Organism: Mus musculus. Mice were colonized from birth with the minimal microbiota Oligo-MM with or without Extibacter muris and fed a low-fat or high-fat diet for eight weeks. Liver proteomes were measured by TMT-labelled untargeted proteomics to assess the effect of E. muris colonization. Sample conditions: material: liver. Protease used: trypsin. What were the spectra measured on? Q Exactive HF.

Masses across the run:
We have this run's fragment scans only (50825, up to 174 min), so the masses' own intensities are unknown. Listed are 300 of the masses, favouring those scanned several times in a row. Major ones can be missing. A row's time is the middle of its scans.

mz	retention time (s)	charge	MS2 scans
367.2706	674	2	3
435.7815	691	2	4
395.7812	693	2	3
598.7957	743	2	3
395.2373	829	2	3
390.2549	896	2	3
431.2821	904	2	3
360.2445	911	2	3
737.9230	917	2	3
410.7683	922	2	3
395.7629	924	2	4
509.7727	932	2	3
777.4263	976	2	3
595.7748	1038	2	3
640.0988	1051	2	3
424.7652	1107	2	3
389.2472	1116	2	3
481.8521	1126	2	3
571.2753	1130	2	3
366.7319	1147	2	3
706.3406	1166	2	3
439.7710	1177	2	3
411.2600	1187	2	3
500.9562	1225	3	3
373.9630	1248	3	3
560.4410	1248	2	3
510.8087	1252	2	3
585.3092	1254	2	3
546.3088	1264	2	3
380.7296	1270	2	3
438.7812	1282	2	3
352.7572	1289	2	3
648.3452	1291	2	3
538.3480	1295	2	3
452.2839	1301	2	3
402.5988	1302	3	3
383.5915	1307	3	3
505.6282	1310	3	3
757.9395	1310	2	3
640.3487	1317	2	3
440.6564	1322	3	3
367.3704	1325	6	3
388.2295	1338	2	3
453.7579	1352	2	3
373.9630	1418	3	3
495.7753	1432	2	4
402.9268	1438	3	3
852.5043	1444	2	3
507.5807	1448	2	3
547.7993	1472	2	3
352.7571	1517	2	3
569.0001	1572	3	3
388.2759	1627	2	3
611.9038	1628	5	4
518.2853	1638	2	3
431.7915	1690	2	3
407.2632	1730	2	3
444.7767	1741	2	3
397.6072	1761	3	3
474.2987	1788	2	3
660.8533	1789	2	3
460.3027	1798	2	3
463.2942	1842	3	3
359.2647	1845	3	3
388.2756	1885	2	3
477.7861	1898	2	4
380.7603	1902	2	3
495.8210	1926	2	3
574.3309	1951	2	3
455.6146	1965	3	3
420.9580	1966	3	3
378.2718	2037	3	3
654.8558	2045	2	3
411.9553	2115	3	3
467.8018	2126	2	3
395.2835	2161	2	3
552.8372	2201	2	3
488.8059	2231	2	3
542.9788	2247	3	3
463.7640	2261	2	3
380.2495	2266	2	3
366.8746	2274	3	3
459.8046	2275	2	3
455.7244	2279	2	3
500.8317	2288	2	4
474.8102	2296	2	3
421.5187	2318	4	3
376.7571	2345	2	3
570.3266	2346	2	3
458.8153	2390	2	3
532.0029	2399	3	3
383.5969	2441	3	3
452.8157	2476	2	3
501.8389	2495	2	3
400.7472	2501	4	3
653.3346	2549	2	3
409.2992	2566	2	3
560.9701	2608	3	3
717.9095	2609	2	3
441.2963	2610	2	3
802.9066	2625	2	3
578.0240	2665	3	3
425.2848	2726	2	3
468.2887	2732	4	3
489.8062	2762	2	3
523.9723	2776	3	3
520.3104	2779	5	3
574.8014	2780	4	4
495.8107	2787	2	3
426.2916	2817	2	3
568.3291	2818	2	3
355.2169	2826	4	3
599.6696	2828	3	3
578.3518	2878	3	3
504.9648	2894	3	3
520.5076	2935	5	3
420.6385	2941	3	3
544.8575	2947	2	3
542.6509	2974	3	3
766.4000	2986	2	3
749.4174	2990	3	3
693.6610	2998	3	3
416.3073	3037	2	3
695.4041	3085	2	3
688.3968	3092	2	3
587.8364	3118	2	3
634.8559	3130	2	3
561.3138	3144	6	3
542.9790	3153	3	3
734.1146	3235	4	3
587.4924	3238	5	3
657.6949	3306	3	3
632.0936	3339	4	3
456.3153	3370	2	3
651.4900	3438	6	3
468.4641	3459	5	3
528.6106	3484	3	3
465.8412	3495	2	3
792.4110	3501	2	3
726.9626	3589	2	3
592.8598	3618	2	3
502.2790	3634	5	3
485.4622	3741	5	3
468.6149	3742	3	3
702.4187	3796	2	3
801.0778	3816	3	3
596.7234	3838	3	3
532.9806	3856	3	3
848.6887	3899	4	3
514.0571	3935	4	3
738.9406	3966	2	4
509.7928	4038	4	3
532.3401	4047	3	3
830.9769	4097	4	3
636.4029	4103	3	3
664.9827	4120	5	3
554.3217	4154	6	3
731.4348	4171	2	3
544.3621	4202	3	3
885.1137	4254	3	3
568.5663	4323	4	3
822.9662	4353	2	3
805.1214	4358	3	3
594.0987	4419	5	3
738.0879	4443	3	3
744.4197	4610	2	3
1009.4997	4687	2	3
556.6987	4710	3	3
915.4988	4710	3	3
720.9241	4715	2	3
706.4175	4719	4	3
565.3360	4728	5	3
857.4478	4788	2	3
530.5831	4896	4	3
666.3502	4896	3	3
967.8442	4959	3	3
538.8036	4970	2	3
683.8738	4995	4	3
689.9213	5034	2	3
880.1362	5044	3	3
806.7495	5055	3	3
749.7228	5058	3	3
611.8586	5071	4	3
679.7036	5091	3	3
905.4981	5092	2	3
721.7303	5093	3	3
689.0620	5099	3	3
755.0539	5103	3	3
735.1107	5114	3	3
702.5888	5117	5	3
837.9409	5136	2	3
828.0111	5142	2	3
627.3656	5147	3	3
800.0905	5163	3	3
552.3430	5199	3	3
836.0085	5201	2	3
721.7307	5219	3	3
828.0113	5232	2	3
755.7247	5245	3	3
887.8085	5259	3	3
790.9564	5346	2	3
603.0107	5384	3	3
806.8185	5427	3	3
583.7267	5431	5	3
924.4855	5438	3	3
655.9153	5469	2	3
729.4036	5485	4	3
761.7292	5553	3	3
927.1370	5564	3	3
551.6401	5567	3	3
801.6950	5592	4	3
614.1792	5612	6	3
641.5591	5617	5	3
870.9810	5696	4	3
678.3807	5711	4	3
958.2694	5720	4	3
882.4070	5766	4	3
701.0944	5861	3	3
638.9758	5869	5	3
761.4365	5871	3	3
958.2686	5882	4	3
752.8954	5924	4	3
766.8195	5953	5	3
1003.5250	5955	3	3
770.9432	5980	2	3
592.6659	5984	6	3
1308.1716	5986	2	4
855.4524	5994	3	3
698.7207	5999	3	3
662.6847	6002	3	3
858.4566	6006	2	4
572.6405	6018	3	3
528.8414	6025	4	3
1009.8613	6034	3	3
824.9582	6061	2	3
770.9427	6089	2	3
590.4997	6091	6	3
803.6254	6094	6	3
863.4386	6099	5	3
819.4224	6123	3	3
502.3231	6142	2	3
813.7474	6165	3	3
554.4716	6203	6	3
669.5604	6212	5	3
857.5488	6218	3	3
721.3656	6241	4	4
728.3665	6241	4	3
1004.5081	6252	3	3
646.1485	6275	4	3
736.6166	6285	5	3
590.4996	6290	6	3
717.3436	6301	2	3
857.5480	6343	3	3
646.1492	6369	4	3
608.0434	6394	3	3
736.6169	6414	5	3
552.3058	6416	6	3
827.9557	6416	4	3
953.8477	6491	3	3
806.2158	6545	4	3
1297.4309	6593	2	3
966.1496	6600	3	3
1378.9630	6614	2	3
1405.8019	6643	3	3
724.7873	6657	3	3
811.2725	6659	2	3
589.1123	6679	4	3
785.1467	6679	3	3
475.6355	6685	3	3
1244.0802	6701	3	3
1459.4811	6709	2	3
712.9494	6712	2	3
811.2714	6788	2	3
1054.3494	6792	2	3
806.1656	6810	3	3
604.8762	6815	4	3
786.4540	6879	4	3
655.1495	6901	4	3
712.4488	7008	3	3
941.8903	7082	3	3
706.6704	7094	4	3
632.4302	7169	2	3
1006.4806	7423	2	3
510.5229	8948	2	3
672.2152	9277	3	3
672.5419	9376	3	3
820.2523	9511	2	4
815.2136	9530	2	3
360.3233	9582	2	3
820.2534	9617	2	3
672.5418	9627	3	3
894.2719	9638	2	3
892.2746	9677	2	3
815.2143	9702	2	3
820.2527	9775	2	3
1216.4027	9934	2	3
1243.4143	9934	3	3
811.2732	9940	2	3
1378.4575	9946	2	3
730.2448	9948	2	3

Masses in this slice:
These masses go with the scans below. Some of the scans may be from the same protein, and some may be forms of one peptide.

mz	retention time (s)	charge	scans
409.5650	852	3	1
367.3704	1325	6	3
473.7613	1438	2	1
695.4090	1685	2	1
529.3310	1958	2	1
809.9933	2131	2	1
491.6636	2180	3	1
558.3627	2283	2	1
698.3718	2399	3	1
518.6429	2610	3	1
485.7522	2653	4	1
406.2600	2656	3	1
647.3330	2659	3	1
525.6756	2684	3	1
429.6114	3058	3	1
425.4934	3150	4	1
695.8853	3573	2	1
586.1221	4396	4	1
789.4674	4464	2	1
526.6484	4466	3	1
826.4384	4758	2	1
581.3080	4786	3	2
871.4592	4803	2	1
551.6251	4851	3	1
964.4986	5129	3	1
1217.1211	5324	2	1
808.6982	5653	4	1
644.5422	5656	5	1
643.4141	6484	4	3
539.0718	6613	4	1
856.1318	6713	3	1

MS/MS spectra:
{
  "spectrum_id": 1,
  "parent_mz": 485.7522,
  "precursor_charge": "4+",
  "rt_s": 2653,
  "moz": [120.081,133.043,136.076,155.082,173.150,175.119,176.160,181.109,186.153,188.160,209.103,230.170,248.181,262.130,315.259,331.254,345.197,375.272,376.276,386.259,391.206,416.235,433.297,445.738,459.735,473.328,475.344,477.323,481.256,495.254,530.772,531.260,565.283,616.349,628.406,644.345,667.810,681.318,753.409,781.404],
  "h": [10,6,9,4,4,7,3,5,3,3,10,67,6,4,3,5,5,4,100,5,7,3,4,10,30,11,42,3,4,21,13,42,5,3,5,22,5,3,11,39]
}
Proposed sequence: [TMT6plex]-DADLHHAAC[Carbamidomethyl]NMVK[TMT6plex]
Certainty: 99%
Protein: Uncharacterized protein C1orf50 homolog (Q5EBG8)
Explained peaks: 376.276 y(1), 230.170 tag ion, 475.344 y(2), 531.260 b(3), 781.404 b(5), 459.735 b(6)++, 644.345 b(4), 495.254 b(7)++, 530.772 b(8)++, 753.409 a(5), 209.103 internal HA, 391.206 b(5)++, 133.043 immonium C(cam), 181.109 internal HA-CO, 667.810 b(10)++, 345.197 b(1), 616.349 a(4), 416.235 b(2)

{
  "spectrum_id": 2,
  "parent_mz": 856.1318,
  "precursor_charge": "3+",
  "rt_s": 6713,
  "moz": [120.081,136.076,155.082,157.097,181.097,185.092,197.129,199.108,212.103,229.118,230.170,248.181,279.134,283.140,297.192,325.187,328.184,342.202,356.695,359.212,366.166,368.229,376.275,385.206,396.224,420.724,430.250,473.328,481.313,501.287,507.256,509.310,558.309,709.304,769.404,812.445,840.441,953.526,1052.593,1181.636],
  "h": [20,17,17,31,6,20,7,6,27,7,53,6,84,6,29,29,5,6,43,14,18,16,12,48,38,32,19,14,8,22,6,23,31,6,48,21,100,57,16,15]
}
Proposed sequence: [TMT6plex]-EAAGPGGALVELTPTPGGLALVSPY
Certainty: 90%
Protein: Uncharacterized protein C1orf50 homolog (Q5EBG8)
Explained peaks: 840.441 b(8), 279.134 y(2), 953.526 b(9), 230.170 tag ion, 769.404 b(7), 396.224 internal PGGAL, 558.309 b(4), 157.097 internal SP-CO, 325.187 internal PGGL, 212.103 internal GPG, 509.310 internal PGGLAL, 501.287 b(3), 812.445 a(8), 185.092 internal SP, 430.250 b(2), 366.166 y(3), 136.076 immonium Y, 155.082 internal GP, 1052.593 b(10), 1181.636 b(11), 359.212 b(1), 229.118 internal VE, 181.097 internal TP-H2O, 199.108 internal TP, 283.140 internal AGPG, 342.202 internal LVE

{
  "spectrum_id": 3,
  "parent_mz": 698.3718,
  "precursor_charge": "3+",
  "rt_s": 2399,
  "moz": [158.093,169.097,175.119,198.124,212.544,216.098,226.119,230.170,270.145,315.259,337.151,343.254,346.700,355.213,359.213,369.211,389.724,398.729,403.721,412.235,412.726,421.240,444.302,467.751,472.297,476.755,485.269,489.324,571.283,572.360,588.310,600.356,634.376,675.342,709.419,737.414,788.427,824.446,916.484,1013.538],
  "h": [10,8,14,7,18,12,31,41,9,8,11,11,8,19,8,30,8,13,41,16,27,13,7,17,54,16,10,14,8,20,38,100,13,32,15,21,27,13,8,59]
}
Proposed sequence: [TMT6plex]-LEQHSQQPQLSPATSGR
Certainty: 99%
Protein: Torsin-1A-interacting protein 1 (Tor1aip1, Q921T2)
Explained peaks: 600.356 b(3), 1013.538 y(10), 472.297 b(2), 230.170 tag ion, 403.721 b(5)-H2O++, 588.310 y(6), 675.342 y(7), 226.119 internal QP, 369.211 b(4)++, 788.427 y(8), 412.726 b(5)++, 737.414 b(4), 572.360 a(3), 467.751 b(6)-H2O++, 476.755 b(6)++, 709.419 a(4), 175.119 y(1), 824.446 b(5), 216.098 internal SQ, 343.254 b(1), 158.093 y(1)-NH3, 270.145 internal PAT, 916.484 y(9), 571.283 y(6)-NH3, 315.259 a(1), 169.097 internal PA, 198.124 internal QP-CO, 444.302 a(2)

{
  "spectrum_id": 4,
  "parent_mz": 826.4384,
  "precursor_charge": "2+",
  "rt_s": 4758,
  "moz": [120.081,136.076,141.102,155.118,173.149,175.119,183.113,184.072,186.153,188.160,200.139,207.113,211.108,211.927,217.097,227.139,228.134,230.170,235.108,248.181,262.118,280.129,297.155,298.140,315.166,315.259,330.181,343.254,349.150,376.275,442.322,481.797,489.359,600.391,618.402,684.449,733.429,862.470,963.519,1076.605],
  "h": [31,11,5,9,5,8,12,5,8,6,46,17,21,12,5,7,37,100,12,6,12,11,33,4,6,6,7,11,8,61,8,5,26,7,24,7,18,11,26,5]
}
Proposed sequence: NLSFNITEDELK[TMT6plex]
Certainty: 99%
Protein: Nucleolin (Ncl, P09405)
Explained peaks: 230.170 tag ion, 376.275 y(1), 200.139 a(2), 228.134 b(2), 297.155 b(3)-H2O, 120.081 immonium F, 963.519 y(6), 489.359 y(2), 618.402 y(3), 211.108 b(2)-NH3, 733.429 y(4), 207.113 internal SF-CO, 262.118 internal FN, 235.108 internal SF, 862.470 y(5), 349.150 internal SFN, 600.391 y(3)-H2O, 315.166 b(3), 1076.605 y(7), 217.097 internal SF-H2O, 298.140 b(3)-NH3

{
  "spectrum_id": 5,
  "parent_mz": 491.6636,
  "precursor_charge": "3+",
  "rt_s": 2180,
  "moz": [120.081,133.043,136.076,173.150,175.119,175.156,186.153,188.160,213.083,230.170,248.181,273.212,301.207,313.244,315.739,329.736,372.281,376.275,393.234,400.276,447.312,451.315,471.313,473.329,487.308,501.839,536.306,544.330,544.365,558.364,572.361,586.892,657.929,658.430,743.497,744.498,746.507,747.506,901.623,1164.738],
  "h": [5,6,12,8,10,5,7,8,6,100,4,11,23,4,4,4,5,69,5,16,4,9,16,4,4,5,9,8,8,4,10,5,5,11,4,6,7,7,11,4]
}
Proposed sequence: [TMT6plex]-AVATPAK[TMT6plex]K[TMT6plex]
Certainty: 99%
Protein: Nucleolin (Ncl, P09405)
Explained peaks: 230.170 tag ion, 376.275 y(1), 301.207 b(1), 400.276 b(2), 471.313 b(3), 273.212 a(1), 901.623 y(4), 572.361 b(4), 451.315 y(4)++, 544.365 a(4), 372.281 a(2), 501.839 y(5)++, 586.892 y(7)++

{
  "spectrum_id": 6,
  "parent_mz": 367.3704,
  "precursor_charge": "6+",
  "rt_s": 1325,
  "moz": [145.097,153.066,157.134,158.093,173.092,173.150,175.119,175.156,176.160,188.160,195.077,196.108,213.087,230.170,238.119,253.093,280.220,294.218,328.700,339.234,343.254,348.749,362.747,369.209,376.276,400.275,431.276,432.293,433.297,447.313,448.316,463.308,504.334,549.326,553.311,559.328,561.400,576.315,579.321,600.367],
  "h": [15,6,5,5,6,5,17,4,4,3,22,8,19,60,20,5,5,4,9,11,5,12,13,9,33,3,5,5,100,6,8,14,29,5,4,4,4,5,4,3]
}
Proposed sequence: [TMT6plex]-K[TMT6plex]HHEDEIDHHSK[TMT6plex]
Certainty: 99%
Protein: ATPase inhibitor, mitochondrial (Atp5if1, O35143)
Explained peaks: 230.170 tag ion, 376.276 y(1), 463.308 y(2), 362.747 b(2)++, 431.276 b(3)++, 553.311 b(5)++, 294.218 b(1)++, 600.367 y(3)

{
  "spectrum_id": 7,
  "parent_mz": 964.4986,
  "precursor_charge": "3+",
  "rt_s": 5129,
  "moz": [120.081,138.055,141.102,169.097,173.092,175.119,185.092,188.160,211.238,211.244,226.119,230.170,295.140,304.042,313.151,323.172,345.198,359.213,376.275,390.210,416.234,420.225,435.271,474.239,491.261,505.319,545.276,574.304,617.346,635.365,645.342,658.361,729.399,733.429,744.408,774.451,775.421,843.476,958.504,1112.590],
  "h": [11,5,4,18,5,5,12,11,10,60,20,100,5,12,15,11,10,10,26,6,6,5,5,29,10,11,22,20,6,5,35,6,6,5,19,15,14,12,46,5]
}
Proposed sequence: [TMT6plex]-EDAIAFAEK[TMT6plex]N[Deamidated]GWSYDVEEK[TMT6plex] picked at isotope +2
Certainty: 85%
Protein: NADH dehydrogenase [ubiquinone] iron-sulfur protein 4, mitochondrial (Ndufs4, Q9CXZ1)
Explained peaks: 230.170 tag ion, 474.239 b(2), 376.275 y(1), 545.276 b(3), 120.081 immonium F, 505.319 y(2), 359.213 b(1), 658.361 b(4), 729.399 b(5), 733.429 y(4)

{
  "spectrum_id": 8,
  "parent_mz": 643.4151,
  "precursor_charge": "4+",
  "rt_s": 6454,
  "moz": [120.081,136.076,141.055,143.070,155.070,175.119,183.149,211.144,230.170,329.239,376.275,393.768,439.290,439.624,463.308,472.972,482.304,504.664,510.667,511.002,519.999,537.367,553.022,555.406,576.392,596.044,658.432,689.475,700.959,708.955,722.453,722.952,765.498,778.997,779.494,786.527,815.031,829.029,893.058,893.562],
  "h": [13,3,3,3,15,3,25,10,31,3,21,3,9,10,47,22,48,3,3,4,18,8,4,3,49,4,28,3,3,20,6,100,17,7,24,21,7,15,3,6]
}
Proposed sequence: [TMT6plex]-K[TMT6plex]K[TMT6plex]ELEEIVQPIISK[TMT6plex]
Certainty: 99%
Protein: Endoplasmic reticulum chaperone BiP (Hspa5, P20029)
Explained peaks: 722.952 b(6)++, 576.392 y(3), 482.304 b(6)+++, 463.308 y(2), 230.170 tag ion, 658.432 b(5)++, 183.149 internal PI-CO, 779.494 b(7)++, 376.275 y(1), 786.527 y(5), 519.999 b(7)+++, 829.029 b(8)++, 439.624 b(5)+++ iso1, 211.144 internal PI, 439.290 b(5)+++, 537.367 b(3)++, 893.562 b(9)++ iso1, 553.022 b(8)+++, 893.058 b(9)++, 393.768 y(5)++, 689.475 y(4)

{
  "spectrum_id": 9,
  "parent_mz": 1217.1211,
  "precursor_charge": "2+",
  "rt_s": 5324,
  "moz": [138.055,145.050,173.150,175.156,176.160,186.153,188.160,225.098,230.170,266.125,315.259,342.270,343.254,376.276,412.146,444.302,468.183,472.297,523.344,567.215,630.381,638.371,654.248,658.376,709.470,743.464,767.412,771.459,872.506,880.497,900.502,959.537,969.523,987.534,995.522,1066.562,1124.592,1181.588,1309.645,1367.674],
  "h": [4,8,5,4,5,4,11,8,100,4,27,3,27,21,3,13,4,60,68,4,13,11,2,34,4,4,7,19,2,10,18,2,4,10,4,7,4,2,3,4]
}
Proposed sequence: [TMT6plex]-IEWLESHQDADIEDFK[TMT6plex]
Certainty: 99%
Protein: Endoplasmic reticulum chaperone BiP (Hspa5, P20029)
Explained peaks: 230.170 tag ion, 523.344 y(2), 472.297 b(2), 658.376 b(3), 343.254 b(1), 315.259 a(1), 376.276 y(1), 771.459 b(4), 900.502 b(5), 630.381 a(3), 444.302 a(2), 638.371 y(3), 880.497 y(5), 987.534 b(6), 225.098 internal SH, 767.412 y(4), 1066.562 y(7), 995.522 y(6), 266.125 internal HQ, 1367.674 b(9), 743.464 a(4), 969.523 b(6)-H2O, 1124.592 b(7), 468.183 internal SHQD, 1309.645 y(9), 959.537 a(6), 1181.588 y(8), 872.506 a(5)

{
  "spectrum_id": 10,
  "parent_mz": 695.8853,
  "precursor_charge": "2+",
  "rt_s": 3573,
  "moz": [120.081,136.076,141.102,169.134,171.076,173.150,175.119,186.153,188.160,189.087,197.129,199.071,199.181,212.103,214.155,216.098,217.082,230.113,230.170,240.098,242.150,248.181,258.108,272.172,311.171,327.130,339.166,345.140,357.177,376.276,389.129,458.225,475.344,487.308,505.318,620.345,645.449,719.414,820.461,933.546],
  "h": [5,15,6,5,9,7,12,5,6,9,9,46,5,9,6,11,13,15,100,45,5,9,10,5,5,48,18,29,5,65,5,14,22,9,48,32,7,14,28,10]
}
Proposed sequence: DTQLITVDEK[TMT6plex]
Certainty: 99%
Protein: NADH dehydrogenase [ubiquinone] iron-sulfur protein 4, mitochondrial (Ndufs4, Q9CXZ1)
Explained peaks: 230.170 tag ion, 376.276 y(1), 327.130 b(3)-H2O, 505.318 y(2), 199.071 b(2)-H2O, 620.345 y(3), 345.140 b(3), 820.461 y(5), 230.113 internal TQ, 458.225 b(4), 719.414 y(4), 217.082 b(2), 933.546 y(6), 212.103 internal TQ-H2O, 189.087 a(2), 487.308 y(2)-H2O, 214.155 internal QL-CO, 242.150 internal QL

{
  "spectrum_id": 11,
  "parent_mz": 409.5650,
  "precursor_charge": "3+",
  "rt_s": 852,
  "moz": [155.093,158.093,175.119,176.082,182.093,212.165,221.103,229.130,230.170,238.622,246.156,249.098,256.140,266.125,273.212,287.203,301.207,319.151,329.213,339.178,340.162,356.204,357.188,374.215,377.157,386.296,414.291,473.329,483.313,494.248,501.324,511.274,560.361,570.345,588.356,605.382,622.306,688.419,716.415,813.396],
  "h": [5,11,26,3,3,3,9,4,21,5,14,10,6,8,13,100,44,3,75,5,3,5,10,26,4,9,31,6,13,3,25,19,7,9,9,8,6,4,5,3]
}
Proposed sequence: [TMT6plex]-ALSSQHQAR
Certainty: 99%
Protein: Endoplasmic reticulum chaperone BiP (Hspa5, P20029)
Explained peaks: 301.207 b(1), 414.291 b(2), 175.119 y(1), 374.215 y(3), 501.324 b(3), 230.170 tag ion, 511.274 y(4), 246.156 y(2), 483.313 b(3)-H2O, 273.212 a(1), 158.093 y(1)-NH3, 357.188 y(3)-NH3, 588.356 b(4), 570.345 b(4)-H2O, 386.296 a(2), 266.125 internal QH, 560.361 a(4), 256.140 y(4)++, 622.306 y(5)-NH3, 473.329 a(3), 356.204 y(3)-H2O, 716.415 b(5), 688.419 a(5), 229.130 y(2)-NH3, 494.248 y(4)-NH3, 813.396 y(7)

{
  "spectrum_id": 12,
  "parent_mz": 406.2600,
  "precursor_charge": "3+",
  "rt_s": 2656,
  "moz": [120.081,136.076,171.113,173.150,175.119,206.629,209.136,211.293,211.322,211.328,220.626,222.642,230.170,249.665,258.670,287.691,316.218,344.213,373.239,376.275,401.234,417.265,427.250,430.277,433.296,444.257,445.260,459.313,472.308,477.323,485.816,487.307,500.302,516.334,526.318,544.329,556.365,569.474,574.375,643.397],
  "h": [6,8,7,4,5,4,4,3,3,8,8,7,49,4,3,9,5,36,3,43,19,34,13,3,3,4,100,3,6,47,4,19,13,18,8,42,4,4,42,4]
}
Proposed sequence: [TMT6plex]-NTVVPTK[TMT6plex]
Certainty: 99%
Protein: Endoplasmic reticulum chaperone BiP (Hspa5, P20029)
Explained peaks: 445.260 b(2), 230.170 tag ion, 477.323 y(2), 376.275 y(1), 574.375 y(3), 544.329 b(3), 344.213 b(1), 417.265 a(2), 516.334 a(3), 427.250 b(2)-H2O, 287.691 y(3)++, 526.318 b(3)-H2O, 316.218 a(1), 556.365 y(3)-H2O, 643.397 b(4), 459.313 y(2)-H2O

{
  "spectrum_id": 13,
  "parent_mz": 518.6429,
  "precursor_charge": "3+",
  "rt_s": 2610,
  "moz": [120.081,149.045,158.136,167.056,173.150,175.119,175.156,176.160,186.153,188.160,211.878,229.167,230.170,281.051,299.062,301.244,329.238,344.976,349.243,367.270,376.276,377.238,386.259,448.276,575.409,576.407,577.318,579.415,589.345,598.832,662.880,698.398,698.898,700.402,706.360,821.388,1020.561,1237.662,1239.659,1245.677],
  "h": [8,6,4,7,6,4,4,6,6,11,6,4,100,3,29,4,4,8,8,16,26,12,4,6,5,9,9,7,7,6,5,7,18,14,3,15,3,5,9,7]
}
Proposed sequence: [TMT6plex]-FAEEDK[TMT6plex]K[TMT6plex]
Certainty: 99%
Protein: Endoplasmic reticulum chaperone BiP (Hspa5, P20029)
Explained peaks: 230.170 tag ion, 376.276 y(1), 367.270 y(2)++, 821.388 b(5), 377.238 b(1), 577.318 b(3), 120.081 immonium F, 349.243 a(1), 589.345 y(6)++, 448.276 b(2), 706.360 b(4)

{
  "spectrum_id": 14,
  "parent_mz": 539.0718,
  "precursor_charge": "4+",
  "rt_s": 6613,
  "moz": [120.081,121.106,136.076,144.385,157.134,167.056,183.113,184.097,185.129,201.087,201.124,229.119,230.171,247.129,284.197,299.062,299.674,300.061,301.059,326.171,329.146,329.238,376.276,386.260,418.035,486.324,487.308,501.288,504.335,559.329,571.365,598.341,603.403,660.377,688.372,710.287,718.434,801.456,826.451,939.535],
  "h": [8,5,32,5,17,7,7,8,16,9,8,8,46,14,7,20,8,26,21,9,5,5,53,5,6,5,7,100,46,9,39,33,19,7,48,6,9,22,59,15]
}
Proposed sequence: [TMT6plex]-VGDPLDLVALAEQVQK[TMT6plex]
Certainty: 99%
Protein: Uncharacterized protein C1orf50 homolog (Q5EBG8)
Explained peaks: 501.288 b(3), 826.451 b(6), 376.276 y(1), 230.171 tag ion, 504.335 y(2), 598.341 b(4), 603.403 y(3), 157.134 internal AL-CO, 185.129 internal AL, 939.535 b(7), 201.087 internal AE, 326.171 internal DPL, 229.119 internal LD, 201.124 internal LD-CO, 487.308 y(2)-NH3, 284.197 internal LVA, 386.260 b(2), 486.324 y(2)-H2O, 329.238 b(1), 329.146 internal AEQ

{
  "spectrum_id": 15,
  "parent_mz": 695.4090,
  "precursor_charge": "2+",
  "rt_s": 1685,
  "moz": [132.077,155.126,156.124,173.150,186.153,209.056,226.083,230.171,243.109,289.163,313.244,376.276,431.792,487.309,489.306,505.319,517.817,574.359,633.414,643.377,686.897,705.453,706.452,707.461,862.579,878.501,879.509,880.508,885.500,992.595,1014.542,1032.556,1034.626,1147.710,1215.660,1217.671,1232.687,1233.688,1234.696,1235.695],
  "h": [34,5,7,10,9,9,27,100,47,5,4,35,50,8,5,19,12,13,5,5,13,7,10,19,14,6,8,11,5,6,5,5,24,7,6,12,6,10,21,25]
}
Proposed sequence: NQIGDK[TMT6plex]EK[TMT6plex]
Certainty: 99%
Protein: Endoplasmic reticulum chaperone BiP (Hspa5, P20029)
Explained peaks: 230.171 tag ion, 243.109 b(2), 376.276 y(1), 226.083 b(2)-NH3, 1034.626 y(5), 505.319 y(2), 862.579 y(3), 574.359 y(6)++, 686.897 precursor-NH3++, 517.817 y(5)++, 487.309 y(2)-H2O, 1147.710 y(6), 489.306 y(4)++, 1014.542 b(7), 885.500 b(6)

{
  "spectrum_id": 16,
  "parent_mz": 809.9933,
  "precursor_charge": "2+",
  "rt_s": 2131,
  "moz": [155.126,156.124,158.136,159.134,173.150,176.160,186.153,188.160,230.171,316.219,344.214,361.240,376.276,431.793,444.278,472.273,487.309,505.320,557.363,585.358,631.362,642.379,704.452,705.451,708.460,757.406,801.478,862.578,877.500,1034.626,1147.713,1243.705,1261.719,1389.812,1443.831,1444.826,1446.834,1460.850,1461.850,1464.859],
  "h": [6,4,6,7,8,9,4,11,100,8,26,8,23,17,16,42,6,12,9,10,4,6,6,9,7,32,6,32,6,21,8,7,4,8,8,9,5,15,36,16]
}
Relative to scan 15, this peptide measures about 229.17 Da heavier. Shared peaks include that scan's y(1), y(2), y(3), y(5) and y(6). Shifted by that mass: that scan's b(2) to 472.273, b(7) to 1243.705.
Proposed sequence: [TMT6plex]-NQIGDK[TMT6plex]EK[TMT6plex]
Certainty: 99%
Protein: Endoplasmic reticulum chaperone BiP (Hspa5, P20029)
Explained peaks: 230.171 tag ion, 472.273 b(2), 757.406 b(5), 862.578 y(3), 344.214 b(1), 376.276 y(1), 1034.626 y(5), 444.278 a(2), 505.320 y(2), 585.358 b(3), 557.363 a(3), 1147.713 y(6), 316.219 a(1), 1243.705 b(7), 801.478 precursor-NH3++, 642.379 b(4), 487.309 y(2)-H2O

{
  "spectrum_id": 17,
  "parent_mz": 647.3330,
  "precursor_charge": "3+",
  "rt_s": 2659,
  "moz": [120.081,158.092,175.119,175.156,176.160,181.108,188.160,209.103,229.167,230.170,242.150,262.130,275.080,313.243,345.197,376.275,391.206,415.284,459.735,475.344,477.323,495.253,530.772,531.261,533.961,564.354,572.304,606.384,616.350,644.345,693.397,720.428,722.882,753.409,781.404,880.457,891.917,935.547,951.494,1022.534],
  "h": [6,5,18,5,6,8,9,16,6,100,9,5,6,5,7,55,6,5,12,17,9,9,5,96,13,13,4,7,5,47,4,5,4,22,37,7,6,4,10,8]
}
Same neutral mass as scan 1, in a different charge state and at about the same time. The peaks in common include that scan's b(4), b(5), b(5)++, b(6)++, b(7)++, b(8)++, y(1) and y(2).
Proposed sequence: [TMT6plex]-DADLHHAAC[Carbamidomethyl]NMVK[TMT6plex]
Certainty: 99%
Protein: Uncharacterized protein C1orf50 homolog (Q5EBG8)
Explained peaks: 230.170 tag ion, 531.261 b(3), 376.275 y(1), 644.345 b(4), 781.404 b(5), 753.409 a(5), 475.344 y(2), 209.103 internal HA, 459.735 b(6)++, 951.494 y(6), 495.253 b(7)++, 181.108 internal HA-CO, 1022.534 y(7), 345.197 b(1), 880.457 y(5), 606.384 y(3), 391.206 b(5)++, 275.080 internal C[Carbamidomethyl]N, 720.428 y(4), 616.350 a(4), 530.772 b(8)++

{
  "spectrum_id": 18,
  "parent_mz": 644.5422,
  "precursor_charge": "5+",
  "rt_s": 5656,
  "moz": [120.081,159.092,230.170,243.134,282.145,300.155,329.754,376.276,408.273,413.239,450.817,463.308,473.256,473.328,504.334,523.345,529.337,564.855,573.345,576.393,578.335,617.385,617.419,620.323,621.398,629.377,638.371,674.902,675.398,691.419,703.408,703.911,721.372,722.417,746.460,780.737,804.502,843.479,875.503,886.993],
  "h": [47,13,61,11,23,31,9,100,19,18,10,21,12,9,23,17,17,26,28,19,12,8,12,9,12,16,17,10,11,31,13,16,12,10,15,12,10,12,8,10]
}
Against scan 9, the neutral mass is about 785.45 Da heavier. Shared peaks include scan 9's y(1), y(2) and y(3).
Proposed sequence: [TMT6plex]-AVEEK[TMT6plex]IEWLESHQDADIEDFK[TMT6plex]
Certainty: 90%
Protein: Endoplasmic reticulum chaperone BiP (Hspa5, P20029)
Explained peaks: 376.276 y(1), 230.170 tag ion, 120.081 immonium F, 300.155 internal ADI, 564.855 b(6)++, 523.345 y(2), 638.371 y(3), 629.377 b(7)++, 159.092 immonium W, 843.479 b(10)++, 886.993 b(11)++, 722.417 b(8)++

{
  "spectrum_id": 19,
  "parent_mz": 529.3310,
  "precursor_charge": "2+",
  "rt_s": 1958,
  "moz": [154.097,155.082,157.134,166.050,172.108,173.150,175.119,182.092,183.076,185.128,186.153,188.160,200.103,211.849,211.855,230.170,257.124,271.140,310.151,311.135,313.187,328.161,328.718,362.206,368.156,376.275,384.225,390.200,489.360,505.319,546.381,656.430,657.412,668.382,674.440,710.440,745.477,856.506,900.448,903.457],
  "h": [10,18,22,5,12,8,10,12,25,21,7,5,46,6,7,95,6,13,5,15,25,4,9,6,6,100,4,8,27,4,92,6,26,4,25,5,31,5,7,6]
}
Proposed sequence: IAQAQGLK[TMT6plex]
Certainty: 99%
Protein: Adenosine 5'-monophosphoramidase HINT2 (Hint2, Q9D0S9)
Explained peaks: 376.275 y(1), 230.170 tag ion, 546.381 y(3), 200.103 internal AQ, 745.477 y(5), 489.360 y(2), 657.412 y(4)-NH3, 313.187 b(3), 674.440 y(4), 157.134 a(2), 185.128 b(2), 271.140 internal AQA, 172.108 internal AQ-CO, 656.430 y(4)-H2O, 257.124 internal AQG, 856.506 y(6)-NH3, 328.161 internal QAQ, 384.225 b(4)

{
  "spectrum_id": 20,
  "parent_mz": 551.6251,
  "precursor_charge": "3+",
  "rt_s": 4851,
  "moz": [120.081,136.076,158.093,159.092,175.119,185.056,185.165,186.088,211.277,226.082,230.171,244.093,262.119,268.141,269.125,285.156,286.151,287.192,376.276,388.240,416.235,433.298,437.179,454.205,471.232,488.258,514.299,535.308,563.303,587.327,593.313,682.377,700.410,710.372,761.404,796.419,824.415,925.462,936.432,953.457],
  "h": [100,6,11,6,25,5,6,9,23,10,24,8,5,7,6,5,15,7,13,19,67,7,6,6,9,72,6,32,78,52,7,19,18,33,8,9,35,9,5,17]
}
Proposed sequence: [TMT6plex]-GEFFNELVGQQR
Certainty: 99%
Protein: Integrin beta-1 (Itgb1, P09055)
Explained peaks: 120.081 immonium F, 563.303 b(3), 488.258 y(4), 416.235 b(2), 587.327 y(5), 824.415 b(5), 710.372 b(4), 535.308 a(3), 175.119 y(1), 230.171 tag ion, 682.377 a(4), 388.240 a(2), 700.410 y(6), 953.457 b(6), 286.151 y(2)-NH3, 158.093 y(1)-NH3, 226.082 internal NE-H2O, 925.462 a(6), 186.088 internal GQ, 796.419 a(5), 471.232 y(4)-NH3, 244.093 internal NE, 287.192 b(1), 285.156 internal VGQ, 936.432 b(6)-NH3, 262.119 internal FN

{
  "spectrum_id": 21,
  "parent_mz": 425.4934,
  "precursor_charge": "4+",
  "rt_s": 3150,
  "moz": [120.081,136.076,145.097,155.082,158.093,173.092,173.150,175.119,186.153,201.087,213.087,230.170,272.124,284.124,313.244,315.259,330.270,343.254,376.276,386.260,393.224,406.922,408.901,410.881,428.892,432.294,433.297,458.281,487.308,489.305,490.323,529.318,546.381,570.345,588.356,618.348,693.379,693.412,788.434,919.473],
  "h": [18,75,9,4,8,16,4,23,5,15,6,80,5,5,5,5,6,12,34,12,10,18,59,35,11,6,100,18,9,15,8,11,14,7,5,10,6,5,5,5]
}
Proposed sequence: MK[TMT6plex]ETAEAYLGK[TMT6plex]
Certainty: 99%
Protein: Endoplasmic reticulum chaperone BiP (Hspa5, P20029)
Explained peaks: 433.297 y(2), 230.170 tag ion, 136.076 immonium Y, 376.276 y(1), 489.305 b(2), 546.381 y(3), 618.348 b(3), 570.345 internal K[TMT6plex]ET-H2O, 919.473 b(6), 588.356 internal K[TMT6plex]ET, 272.124 internal AEA

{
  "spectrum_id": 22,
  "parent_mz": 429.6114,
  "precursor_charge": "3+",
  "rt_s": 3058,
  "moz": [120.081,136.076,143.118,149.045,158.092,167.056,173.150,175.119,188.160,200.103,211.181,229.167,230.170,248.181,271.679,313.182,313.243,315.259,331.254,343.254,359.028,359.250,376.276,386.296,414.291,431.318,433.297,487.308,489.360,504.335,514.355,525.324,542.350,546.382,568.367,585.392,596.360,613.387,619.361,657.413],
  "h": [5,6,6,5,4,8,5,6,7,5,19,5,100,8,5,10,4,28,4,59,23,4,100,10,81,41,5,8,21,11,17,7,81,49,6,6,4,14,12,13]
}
Against scan 19, this peptide measures about 229.16 Da heavier. The peaks in common include scan 19's y(1), y(2) and y(3). Moved by the same mass: that scan's b(2) to 414.291, b(3) to 542.350, b(4) to 613.387.
Proposed sequence: [TMT6plex]-IAQAQGLK[TMT6plex]
Certainty: 99%
Protein: Adenosine 5'-monophosphoramidase HINT2 (Hint2, Q9D0S9)
Explained peaks: 230.170 tag ion, 376.276 y(1), 414.291 b(2), 542.350 b(3), 343.254 b(1), 546.382 y(3), 315.259 a(1), 489.360 y(2), 514.355 a(3), 613.387 b(4), 657.413 y(4)-NH3, 386.296 a(2), 525.324 b(3)-NH3, 585.392 a(4), 200.103 internal AQ, 596.360 b(4)-NH3, 359.250 y(1)-NH3

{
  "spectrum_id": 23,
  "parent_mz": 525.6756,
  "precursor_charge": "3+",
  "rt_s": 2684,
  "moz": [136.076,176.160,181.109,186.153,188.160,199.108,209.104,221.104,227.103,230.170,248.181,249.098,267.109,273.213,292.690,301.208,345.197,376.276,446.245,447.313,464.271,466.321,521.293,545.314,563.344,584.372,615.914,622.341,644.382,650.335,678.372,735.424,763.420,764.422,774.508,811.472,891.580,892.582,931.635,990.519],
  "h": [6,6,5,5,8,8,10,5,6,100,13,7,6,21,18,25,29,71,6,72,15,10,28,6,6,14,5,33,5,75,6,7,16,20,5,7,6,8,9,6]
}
Proposed sequence: [TMT6plex]-N[Deamidated]TVVPTK[TMT6plex]K[TMT6plex]
Certainty: 99%
Protein: Endoplasmic reticulum chaperone BiP (Hspa5, P20029)
Explained peaks: 230.170 tag ion, 376.276 y(1), 345.197 b(1), 466.321 y(4)++, 931.635 y(4), 545.314 b(3), 446.245 b(2), 644.382 b(4), 615.914 y(7)++

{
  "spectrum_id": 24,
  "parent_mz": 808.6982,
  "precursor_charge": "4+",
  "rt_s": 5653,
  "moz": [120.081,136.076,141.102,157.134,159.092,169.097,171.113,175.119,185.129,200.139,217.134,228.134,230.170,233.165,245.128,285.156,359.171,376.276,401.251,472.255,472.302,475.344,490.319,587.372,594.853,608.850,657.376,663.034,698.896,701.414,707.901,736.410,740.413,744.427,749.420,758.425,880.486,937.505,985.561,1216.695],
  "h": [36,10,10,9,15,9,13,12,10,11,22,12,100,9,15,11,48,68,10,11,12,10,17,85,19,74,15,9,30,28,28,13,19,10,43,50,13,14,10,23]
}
Proposed sequence: [TMT6plex]-QK[TMT6plex]VEGSEPTTPFNLFIGNLNPNK[TMT6plex]
Certainty: 90%
Protein: Nucleolin (Ncl, P09405)
Explained peaks: 230.170 tag ion, 587.372 y(3), 608.850 b(7)++, 376.276 y(1), 758.425 b(10)++, 359.171 internal PFN, 749.420 b(10)-H2O++, 120.081 immonium F, 698.896 b(9)-H2O++, 701.414 y(4), 707.901 b(9)++, 1216.695 b(7), 217.134 internal PF-CO, 490.319 y(2), 245.128 internal PF, 657.376 b(8)++, 937.505 b(13)++, 171.113 internal IG, 880.486 b(12)++, 472.302 b(4)++, 228.134 internal NL, 472.255 internal PFNL, 285.156 internal IGN, 200.139 internal NL-CO, 985.561 y(7)

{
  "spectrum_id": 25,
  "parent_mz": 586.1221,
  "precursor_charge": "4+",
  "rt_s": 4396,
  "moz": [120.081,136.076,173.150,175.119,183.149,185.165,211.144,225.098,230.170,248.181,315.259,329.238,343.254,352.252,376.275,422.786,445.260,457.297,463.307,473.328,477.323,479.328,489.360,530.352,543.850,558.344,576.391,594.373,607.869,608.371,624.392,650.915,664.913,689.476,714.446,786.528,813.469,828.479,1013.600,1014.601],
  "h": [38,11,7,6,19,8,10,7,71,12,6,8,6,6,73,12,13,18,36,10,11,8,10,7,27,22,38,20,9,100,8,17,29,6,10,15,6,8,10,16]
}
Against scan 8, the neutral mass is about 229.17 Da lighter. Recurring here: that scan's y(1), y(2), y(3), y(4) and y(5). Shifted by that mass, divided by the ion's charge: scan 8's b(3)++ to 422.786, b(5)++ to 543.850, b(6)++ to 608.371, b(7)++ to 664.913, b(8)++ to 714.446.
Proposed sequence: [TMT6plex]-KK[TMT6plex]ELEEIVQPIISK[TMT6plex]
Certainty: 65%
Alternatives: K[TMT6plex]K[TMT6plex]ELEEIVQPIISK[TMT6plex] [35%]
Localization is not certain.
Protein: Endoplasmic reticulum chaperone BiP (Hspa5, P20029)
Explained peaks under the best match: 608.371 b(6)++, 376.275 y(1), 230.170 tag ion, 576.391 y(3), 463.307 y(2), 664.913 b(7)++, 543.850 b(5)++, 183.149 internal PI-CO, 786.528 y(5), 422.786 b(3)++, 714.446 b(8)++, 211.144 internal PI, 479.328 b(4)++, 689.476 y(4)

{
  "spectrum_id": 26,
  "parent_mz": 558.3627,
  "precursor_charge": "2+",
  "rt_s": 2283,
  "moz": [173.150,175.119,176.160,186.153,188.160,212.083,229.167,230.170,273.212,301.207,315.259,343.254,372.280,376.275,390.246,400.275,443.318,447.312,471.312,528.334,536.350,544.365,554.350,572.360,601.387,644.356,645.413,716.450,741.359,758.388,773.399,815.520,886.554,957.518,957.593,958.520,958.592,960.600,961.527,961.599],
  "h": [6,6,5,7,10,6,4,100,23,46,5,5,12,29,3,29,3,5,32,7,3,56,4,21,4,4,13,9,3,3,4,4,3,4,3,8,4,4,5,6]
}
Against scan 5, this peptide measures about 357.26 Da lighter. Recurring here: scan 5's b(1), b(2), b(3), b(4) and y(1). Moved by the same mass: that scan's y(4) to 544.365 (y(3) here).
Proposed sequence: [TMT6plex]-AVATPAK[TMT6plex]
Certainty: 99%
Protein: Nucleolin (Ncl, P09405)
Explained peaks: 230.170 tag ion, 544.365 y(3), 301.207 b(1), 471.312 b(3), 376.275 y(1), 400.275 b(2), 273.212 a(1), 572.360 b(4), 645.413 y(4), 372.280 a(2), 716.450 y(5), 447.312 y(2), 554.350 b(4)-H2O, 815.520 y(6), 443.318 a(3)

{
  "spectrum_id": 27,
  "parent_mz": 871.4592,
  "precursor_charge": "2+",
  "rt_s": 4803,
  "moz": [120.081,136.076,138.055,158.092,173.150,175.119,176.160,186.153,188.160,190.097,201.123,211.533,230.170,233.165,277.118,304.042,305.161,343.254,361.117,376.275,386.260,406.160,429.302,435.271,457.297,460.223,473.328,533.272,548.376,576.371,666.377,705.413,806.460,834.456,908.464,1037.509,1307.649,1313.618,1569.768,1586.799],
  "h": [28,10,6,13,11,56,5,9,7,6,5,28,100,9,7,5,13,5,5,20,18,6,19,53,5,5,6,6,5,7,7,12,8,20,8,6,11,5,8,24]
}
Proposed sequence: AK[TMT6plex]FEELNMDLFR
Certainty: 99%
Protein: Endoplasmic reticulum chaperone BiP (Hspa5, P20029)
Explained peaks: 230.170 tag ion, 175.119 y(1), 435.271 y(3), 120.081 immonium F, 834.456 b(5), 429.302 b(2), 305.161 y(2)-NH3, 158.092 y(1)-NH3, 705.413 b(4), 1307.649 b(9), 908.464 y(7), 806.460 a(5), 576.371 b(3), 277.118 internal FE, 533.272 y(4)-NH3, 1037.509 y(8), 406.160 internal FEE, 1313.618 y(10), 361.117 internal NMD, 548.376 a(3)

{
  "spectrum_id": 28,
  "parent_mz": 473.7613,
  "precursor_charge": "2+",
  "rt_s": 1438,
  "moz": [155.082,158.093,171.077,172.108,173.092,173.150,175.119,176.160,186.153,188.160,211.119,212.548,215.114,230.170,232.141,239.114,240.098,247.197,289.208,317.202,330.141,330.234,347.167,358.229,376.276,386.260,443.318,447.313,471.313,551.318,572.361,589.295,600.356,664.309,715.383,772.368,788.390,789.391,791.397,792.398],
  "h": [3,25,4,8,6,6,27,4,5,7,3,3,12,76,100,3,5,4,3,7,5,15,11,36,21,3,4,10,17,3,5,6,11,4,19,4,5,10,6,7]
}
Proposed sequence: [TMT6plex]-GAEIDGR
Certainty: 85%
Alternatives: [TMT6plex]-GAIEDGR [5%]
The peaks leave doubt about the order of one residue pair.
Protein: Nucleolin (Ncl, P09405)
Explained peaks under the best match: 232.141 y(2), 230.170 tag ion, 358.229 b(2), 175.119 y(1), 158.093 y(1)-NH3, 715.383 b(5), 330.234 a(2), 215.114 y(2)-NH3, 600.356 b(4), 347.167 y(3), 589.295 y(5), 330.141 y(3)-NH3, 572.361 a(4)

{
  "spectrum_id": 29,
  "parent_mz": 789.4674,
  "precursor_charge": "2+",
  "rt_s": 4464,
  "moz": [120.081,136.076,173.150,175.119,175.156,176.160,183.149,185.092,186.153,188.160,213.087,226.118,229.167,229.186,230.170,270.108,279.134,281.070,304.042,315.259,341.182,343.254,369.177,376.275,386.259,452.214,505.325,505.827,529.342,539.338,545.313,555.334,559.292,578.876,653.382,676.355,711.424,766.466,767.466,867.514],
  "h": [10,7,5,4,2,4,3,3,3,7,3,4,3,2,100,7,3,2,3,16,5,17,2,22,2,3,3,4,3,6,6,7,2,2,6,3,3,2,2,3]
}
Proposed sequence: [TMT6plex]-LPDGVTINYK[TMT6plex]
Certainty: 99%
Protein: Integrin beta-1 (Itgb1, P09055)
Explained peaks: 230.170 tag ion, 376.275 y(1), 343.254 b(1), 315.259 a(1), 136.076 immonium Y, 270.108 internal PDG, 555.334 b(3), 539.338 y(2), 653.382 y(3), 711.424 b(5), 867.514 y(5), 369.177 internal PDGV, 766.466 y(4)

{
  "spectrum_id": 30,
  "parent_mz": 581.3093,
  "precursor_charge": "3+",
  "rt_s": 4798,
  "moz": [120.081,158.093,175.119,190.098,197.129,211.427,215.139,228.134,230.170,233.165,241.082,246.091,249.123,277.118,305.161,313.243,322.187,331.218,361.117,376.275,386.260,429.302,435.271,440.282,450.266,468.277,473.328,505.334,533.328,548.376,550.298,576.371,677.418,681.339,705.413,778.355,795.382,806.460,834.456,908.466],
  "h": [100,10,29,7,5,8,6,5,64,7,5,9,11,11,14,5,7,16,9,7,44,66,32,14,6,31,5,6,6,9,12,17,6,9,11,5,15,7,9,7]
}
Same neutral mass as scan 27, at another charge and at about the same time. Shared peaks include that scan's b(2), b(3), b(4), b(5), y(1), y(3) and y(7).
Proposed sequence: AK[TMT6plex]FEELNMDLFR
Certainty: 99%
Protein: Endoplasmic reticulum chaperone BiP (Hspa5, P20029)
Explained peaks: 120.081 immonium F, 429.302 b(2), 230.170 tag ion, 435.271 y(3), 175.119 y(1), 576.371 b(3), 795.382 y(6), 305.161 y(2)-NH3, 550.298 y(4), 705.413 b(4), 249.123 internal FE-CO, 277.118 internal FE, 158.093 y(1)-NH3, 246.091 internal NM, 681.339 y(5), 361.117 internal NMD, 834.456 b(5), 548.376 a(3), 806.460 a(5), 322.187 y(2), 908.466 y(7), 677.418 a(4), 505.334 internal K[TMT6plex]F, 778.355 y(6)-NH3, 228.134 internal LN

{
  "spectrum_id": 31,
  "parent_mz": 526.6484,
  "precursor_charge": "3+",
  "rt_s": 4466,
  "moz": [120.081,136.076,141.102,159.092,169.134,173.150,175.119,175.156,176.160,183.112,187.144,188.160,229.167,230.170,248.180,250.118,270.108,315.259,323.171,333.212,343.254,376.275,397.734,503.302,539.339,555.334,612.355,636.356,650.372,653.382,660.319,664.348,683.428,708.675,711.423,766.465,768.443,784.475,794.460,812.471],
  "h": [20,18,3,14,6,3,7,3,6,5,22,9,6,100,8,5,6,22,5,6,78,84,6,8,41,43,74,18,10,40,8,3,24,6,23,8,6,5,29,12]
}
Same neutral mass as scan 29, in a different charge state and at about the same time. Shared peaks include scan 29's b(1), b(3), b(5), y(1), y(2), y(3) and y(4).
Proposed sequence: [TMT6plex]-LPDGVTINYK[TMT6plex]
Certainty: 99%
Protein: Integrin beta-1 (Itgb1, P09055)
Explained peaks: 230.170 tag ion, 376.275 y(1), 343.254 b(1), 612.355 b(4), 555.334 b(3), 539.339 y(2), 653.382 y(3), 794.460 b(6)-H2O, 683.428 a(5), 711.423 b(5), 315.259 a(1), 636.356 y(3)-NH3, 136.076 immonium Y, 812.471 b(6), 766.465 y(4), 503.302 y(7)-H2O++, 270.108 internal PDG, 784.475 a(6)

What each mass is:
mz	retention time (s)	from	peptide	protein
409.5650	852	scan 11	[TMT6plex]-ALSSQHQAR	Hspa5
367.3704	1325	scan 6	[TMT6plex]-K[TMT6plex]HHEDEIDHHSK[TMT6plex]	Atp5if1
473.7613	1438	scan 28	[TMT6plex]-GAEIDGR	Ncl
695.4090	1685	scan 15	NQIGDK[TMT6plex]EK[TMT6plex]	Hspa5
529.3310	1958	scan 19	IAQAQGLK[TMT6plex]	Hint2
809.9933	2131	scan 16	[TMT6plex]-NQIGDK[TMT6plex]EK[TMT6plex]	Hspa5
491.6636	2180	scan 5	[TMT6plex]-AVATPAK[TMT6plex]K[TMT6plex]	Ncl
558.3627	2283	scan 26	[TMT6plex]-AVATPAK[TMT6plex]	Ncl
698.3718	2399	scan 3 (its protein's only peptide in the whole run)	[TMT6plex]-LEQHSQQPQLSPATSGR	Tor1aip1 (rests on one peptide)
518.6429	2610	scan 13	[TMT6plex]-FAEEDK[TMT6plex]K[TMT6plex]	Hspa5
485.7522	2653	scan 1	[TMT6plex]-DADLHHAAC[Carbamidomethyl]NMVK[TMT6plex]	Uncharacterized protein C1orf50 homolog (Q5EBG8)
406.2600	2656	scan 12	[TMT6plex]-NTVVPTK[TMT6plex]	Hspa5
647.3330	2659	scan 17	[TMT6plex]-DADLHHAAC[Carbamidomethyl]NMVK[TMT6plex]	Uncharacterized protein C1orf50 homolog (Q5EBG8)
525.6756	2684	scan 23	[TMT6plex]-N[Deamidated]TVVPTK[TMT6plex]K[TMT6plex]	Hspa5
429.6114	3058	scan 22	[TMT6plex]-IAQAQGLK[TMT6plex]	Hint2
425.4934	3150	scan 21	MK[TMT6plex]ETAEAYLGK[TMT6plex]	Hspa5
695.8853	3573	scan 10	DTQLITVDEK[TMT6plex]	Ndufs4
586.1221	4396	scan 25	[TMT6plex]-KK[TMT6plex]ELEEIVQPIISK[TMT6plex] (site uncertain)	Hspa5
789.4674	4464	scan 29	[TMT6plex]-LPDGVTINYK[TMT6plex]	Itgb1
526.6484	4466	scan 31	[TMT6plex]-LPDGVTINYK[TMT6plex]	Itgb1
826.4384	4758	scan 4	NLSFNITEDELK[TMT6plex]	Ncl
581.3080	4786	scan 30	AK[TMT6plex]FEELNMDLFR	Hspa5
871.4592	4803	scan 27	AK[TMT6plex]FEELNMDLFR	Hspa5
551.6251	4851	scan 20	[TMT6plex]-GEFFNELVGQQR	Itgb1
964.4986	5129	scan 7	[TMT6plex]-EDAIAFAEK[TMT6plex]N[Deamidated]GWSYDVEEK[TMT6plex] picked at isotope +2	Ndufs4
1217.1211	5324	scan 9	[TMT6plex]-IEWLESHQDADIEDFK[TMT6plex]	Hspa5
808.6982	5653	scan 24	[TMT6plex]-QK[TMT6plex]VEGSEPTTPFNLFIGNLNPNK[TMT6plex]	Ncl
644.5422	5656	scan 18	[TMT6plex]-AVEEK[TMT6plex]IEWLESHQDADIEDFK[TMT6plex]	Hspa5
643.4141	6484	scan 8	[TMT6plex]-K[TMT6plex]K[TMT6plex]ELEEIVQPIISK[TMT6plex]	Hspa5
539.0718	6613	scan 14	[TMT6plex]-VGDPLDLVALAEQVQK[TMT6plex]	Uncharacterized protein C1orf50 homolog (Q5EBG8)
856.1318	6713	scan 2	[TMT6plex]-EAAGPGGALVELTPTPGGLALVSPY	Uncharacterized protein C1orf50 homolog (Q5EBG8)

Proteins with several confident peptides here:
- Scans 1, 2, 14 and 17: 3 peptides of Uncharacterized protein C1orf50 homolog (Q5EBG8). These scans cover residues 21-45, 50-65 and 102-114 of its 199 residues.
- Scans 4, 5, 24, 26 and 28: 5 peptides of Nucleolin (Ncl, P09405). These scans cover residues 89-96, 298-320, 401-412 and 453-459 of its 707 residues.
- Scans 7 and 10: 2 peptides of NADH dehydrogenase [ubiquinone] iron-sulfur protein 4, mitochondrial (Ndufs4, Q9CXZ1). These scans cover residues 49-58 and 132-150 of its 175 residues.
- Scans 8, 9, 11, 12, 13, 15, 16, 18, 21, 23, 25, 27 and 30: 10 peptides of Endoplasmic reticulum chaperone BiP (Hspa5, P20029). These scans cover residues 154-164, 299-307, 326-337, 441-448, 549-555, 575-582, 598-618 and 621-634 of its 655 residues.
- Scans 20, 29 and 31: 2 peptides of Integrin beta-1 (Itgb1, P09055). These scans cover residues 229-240 and 389-398 of its 798 residues.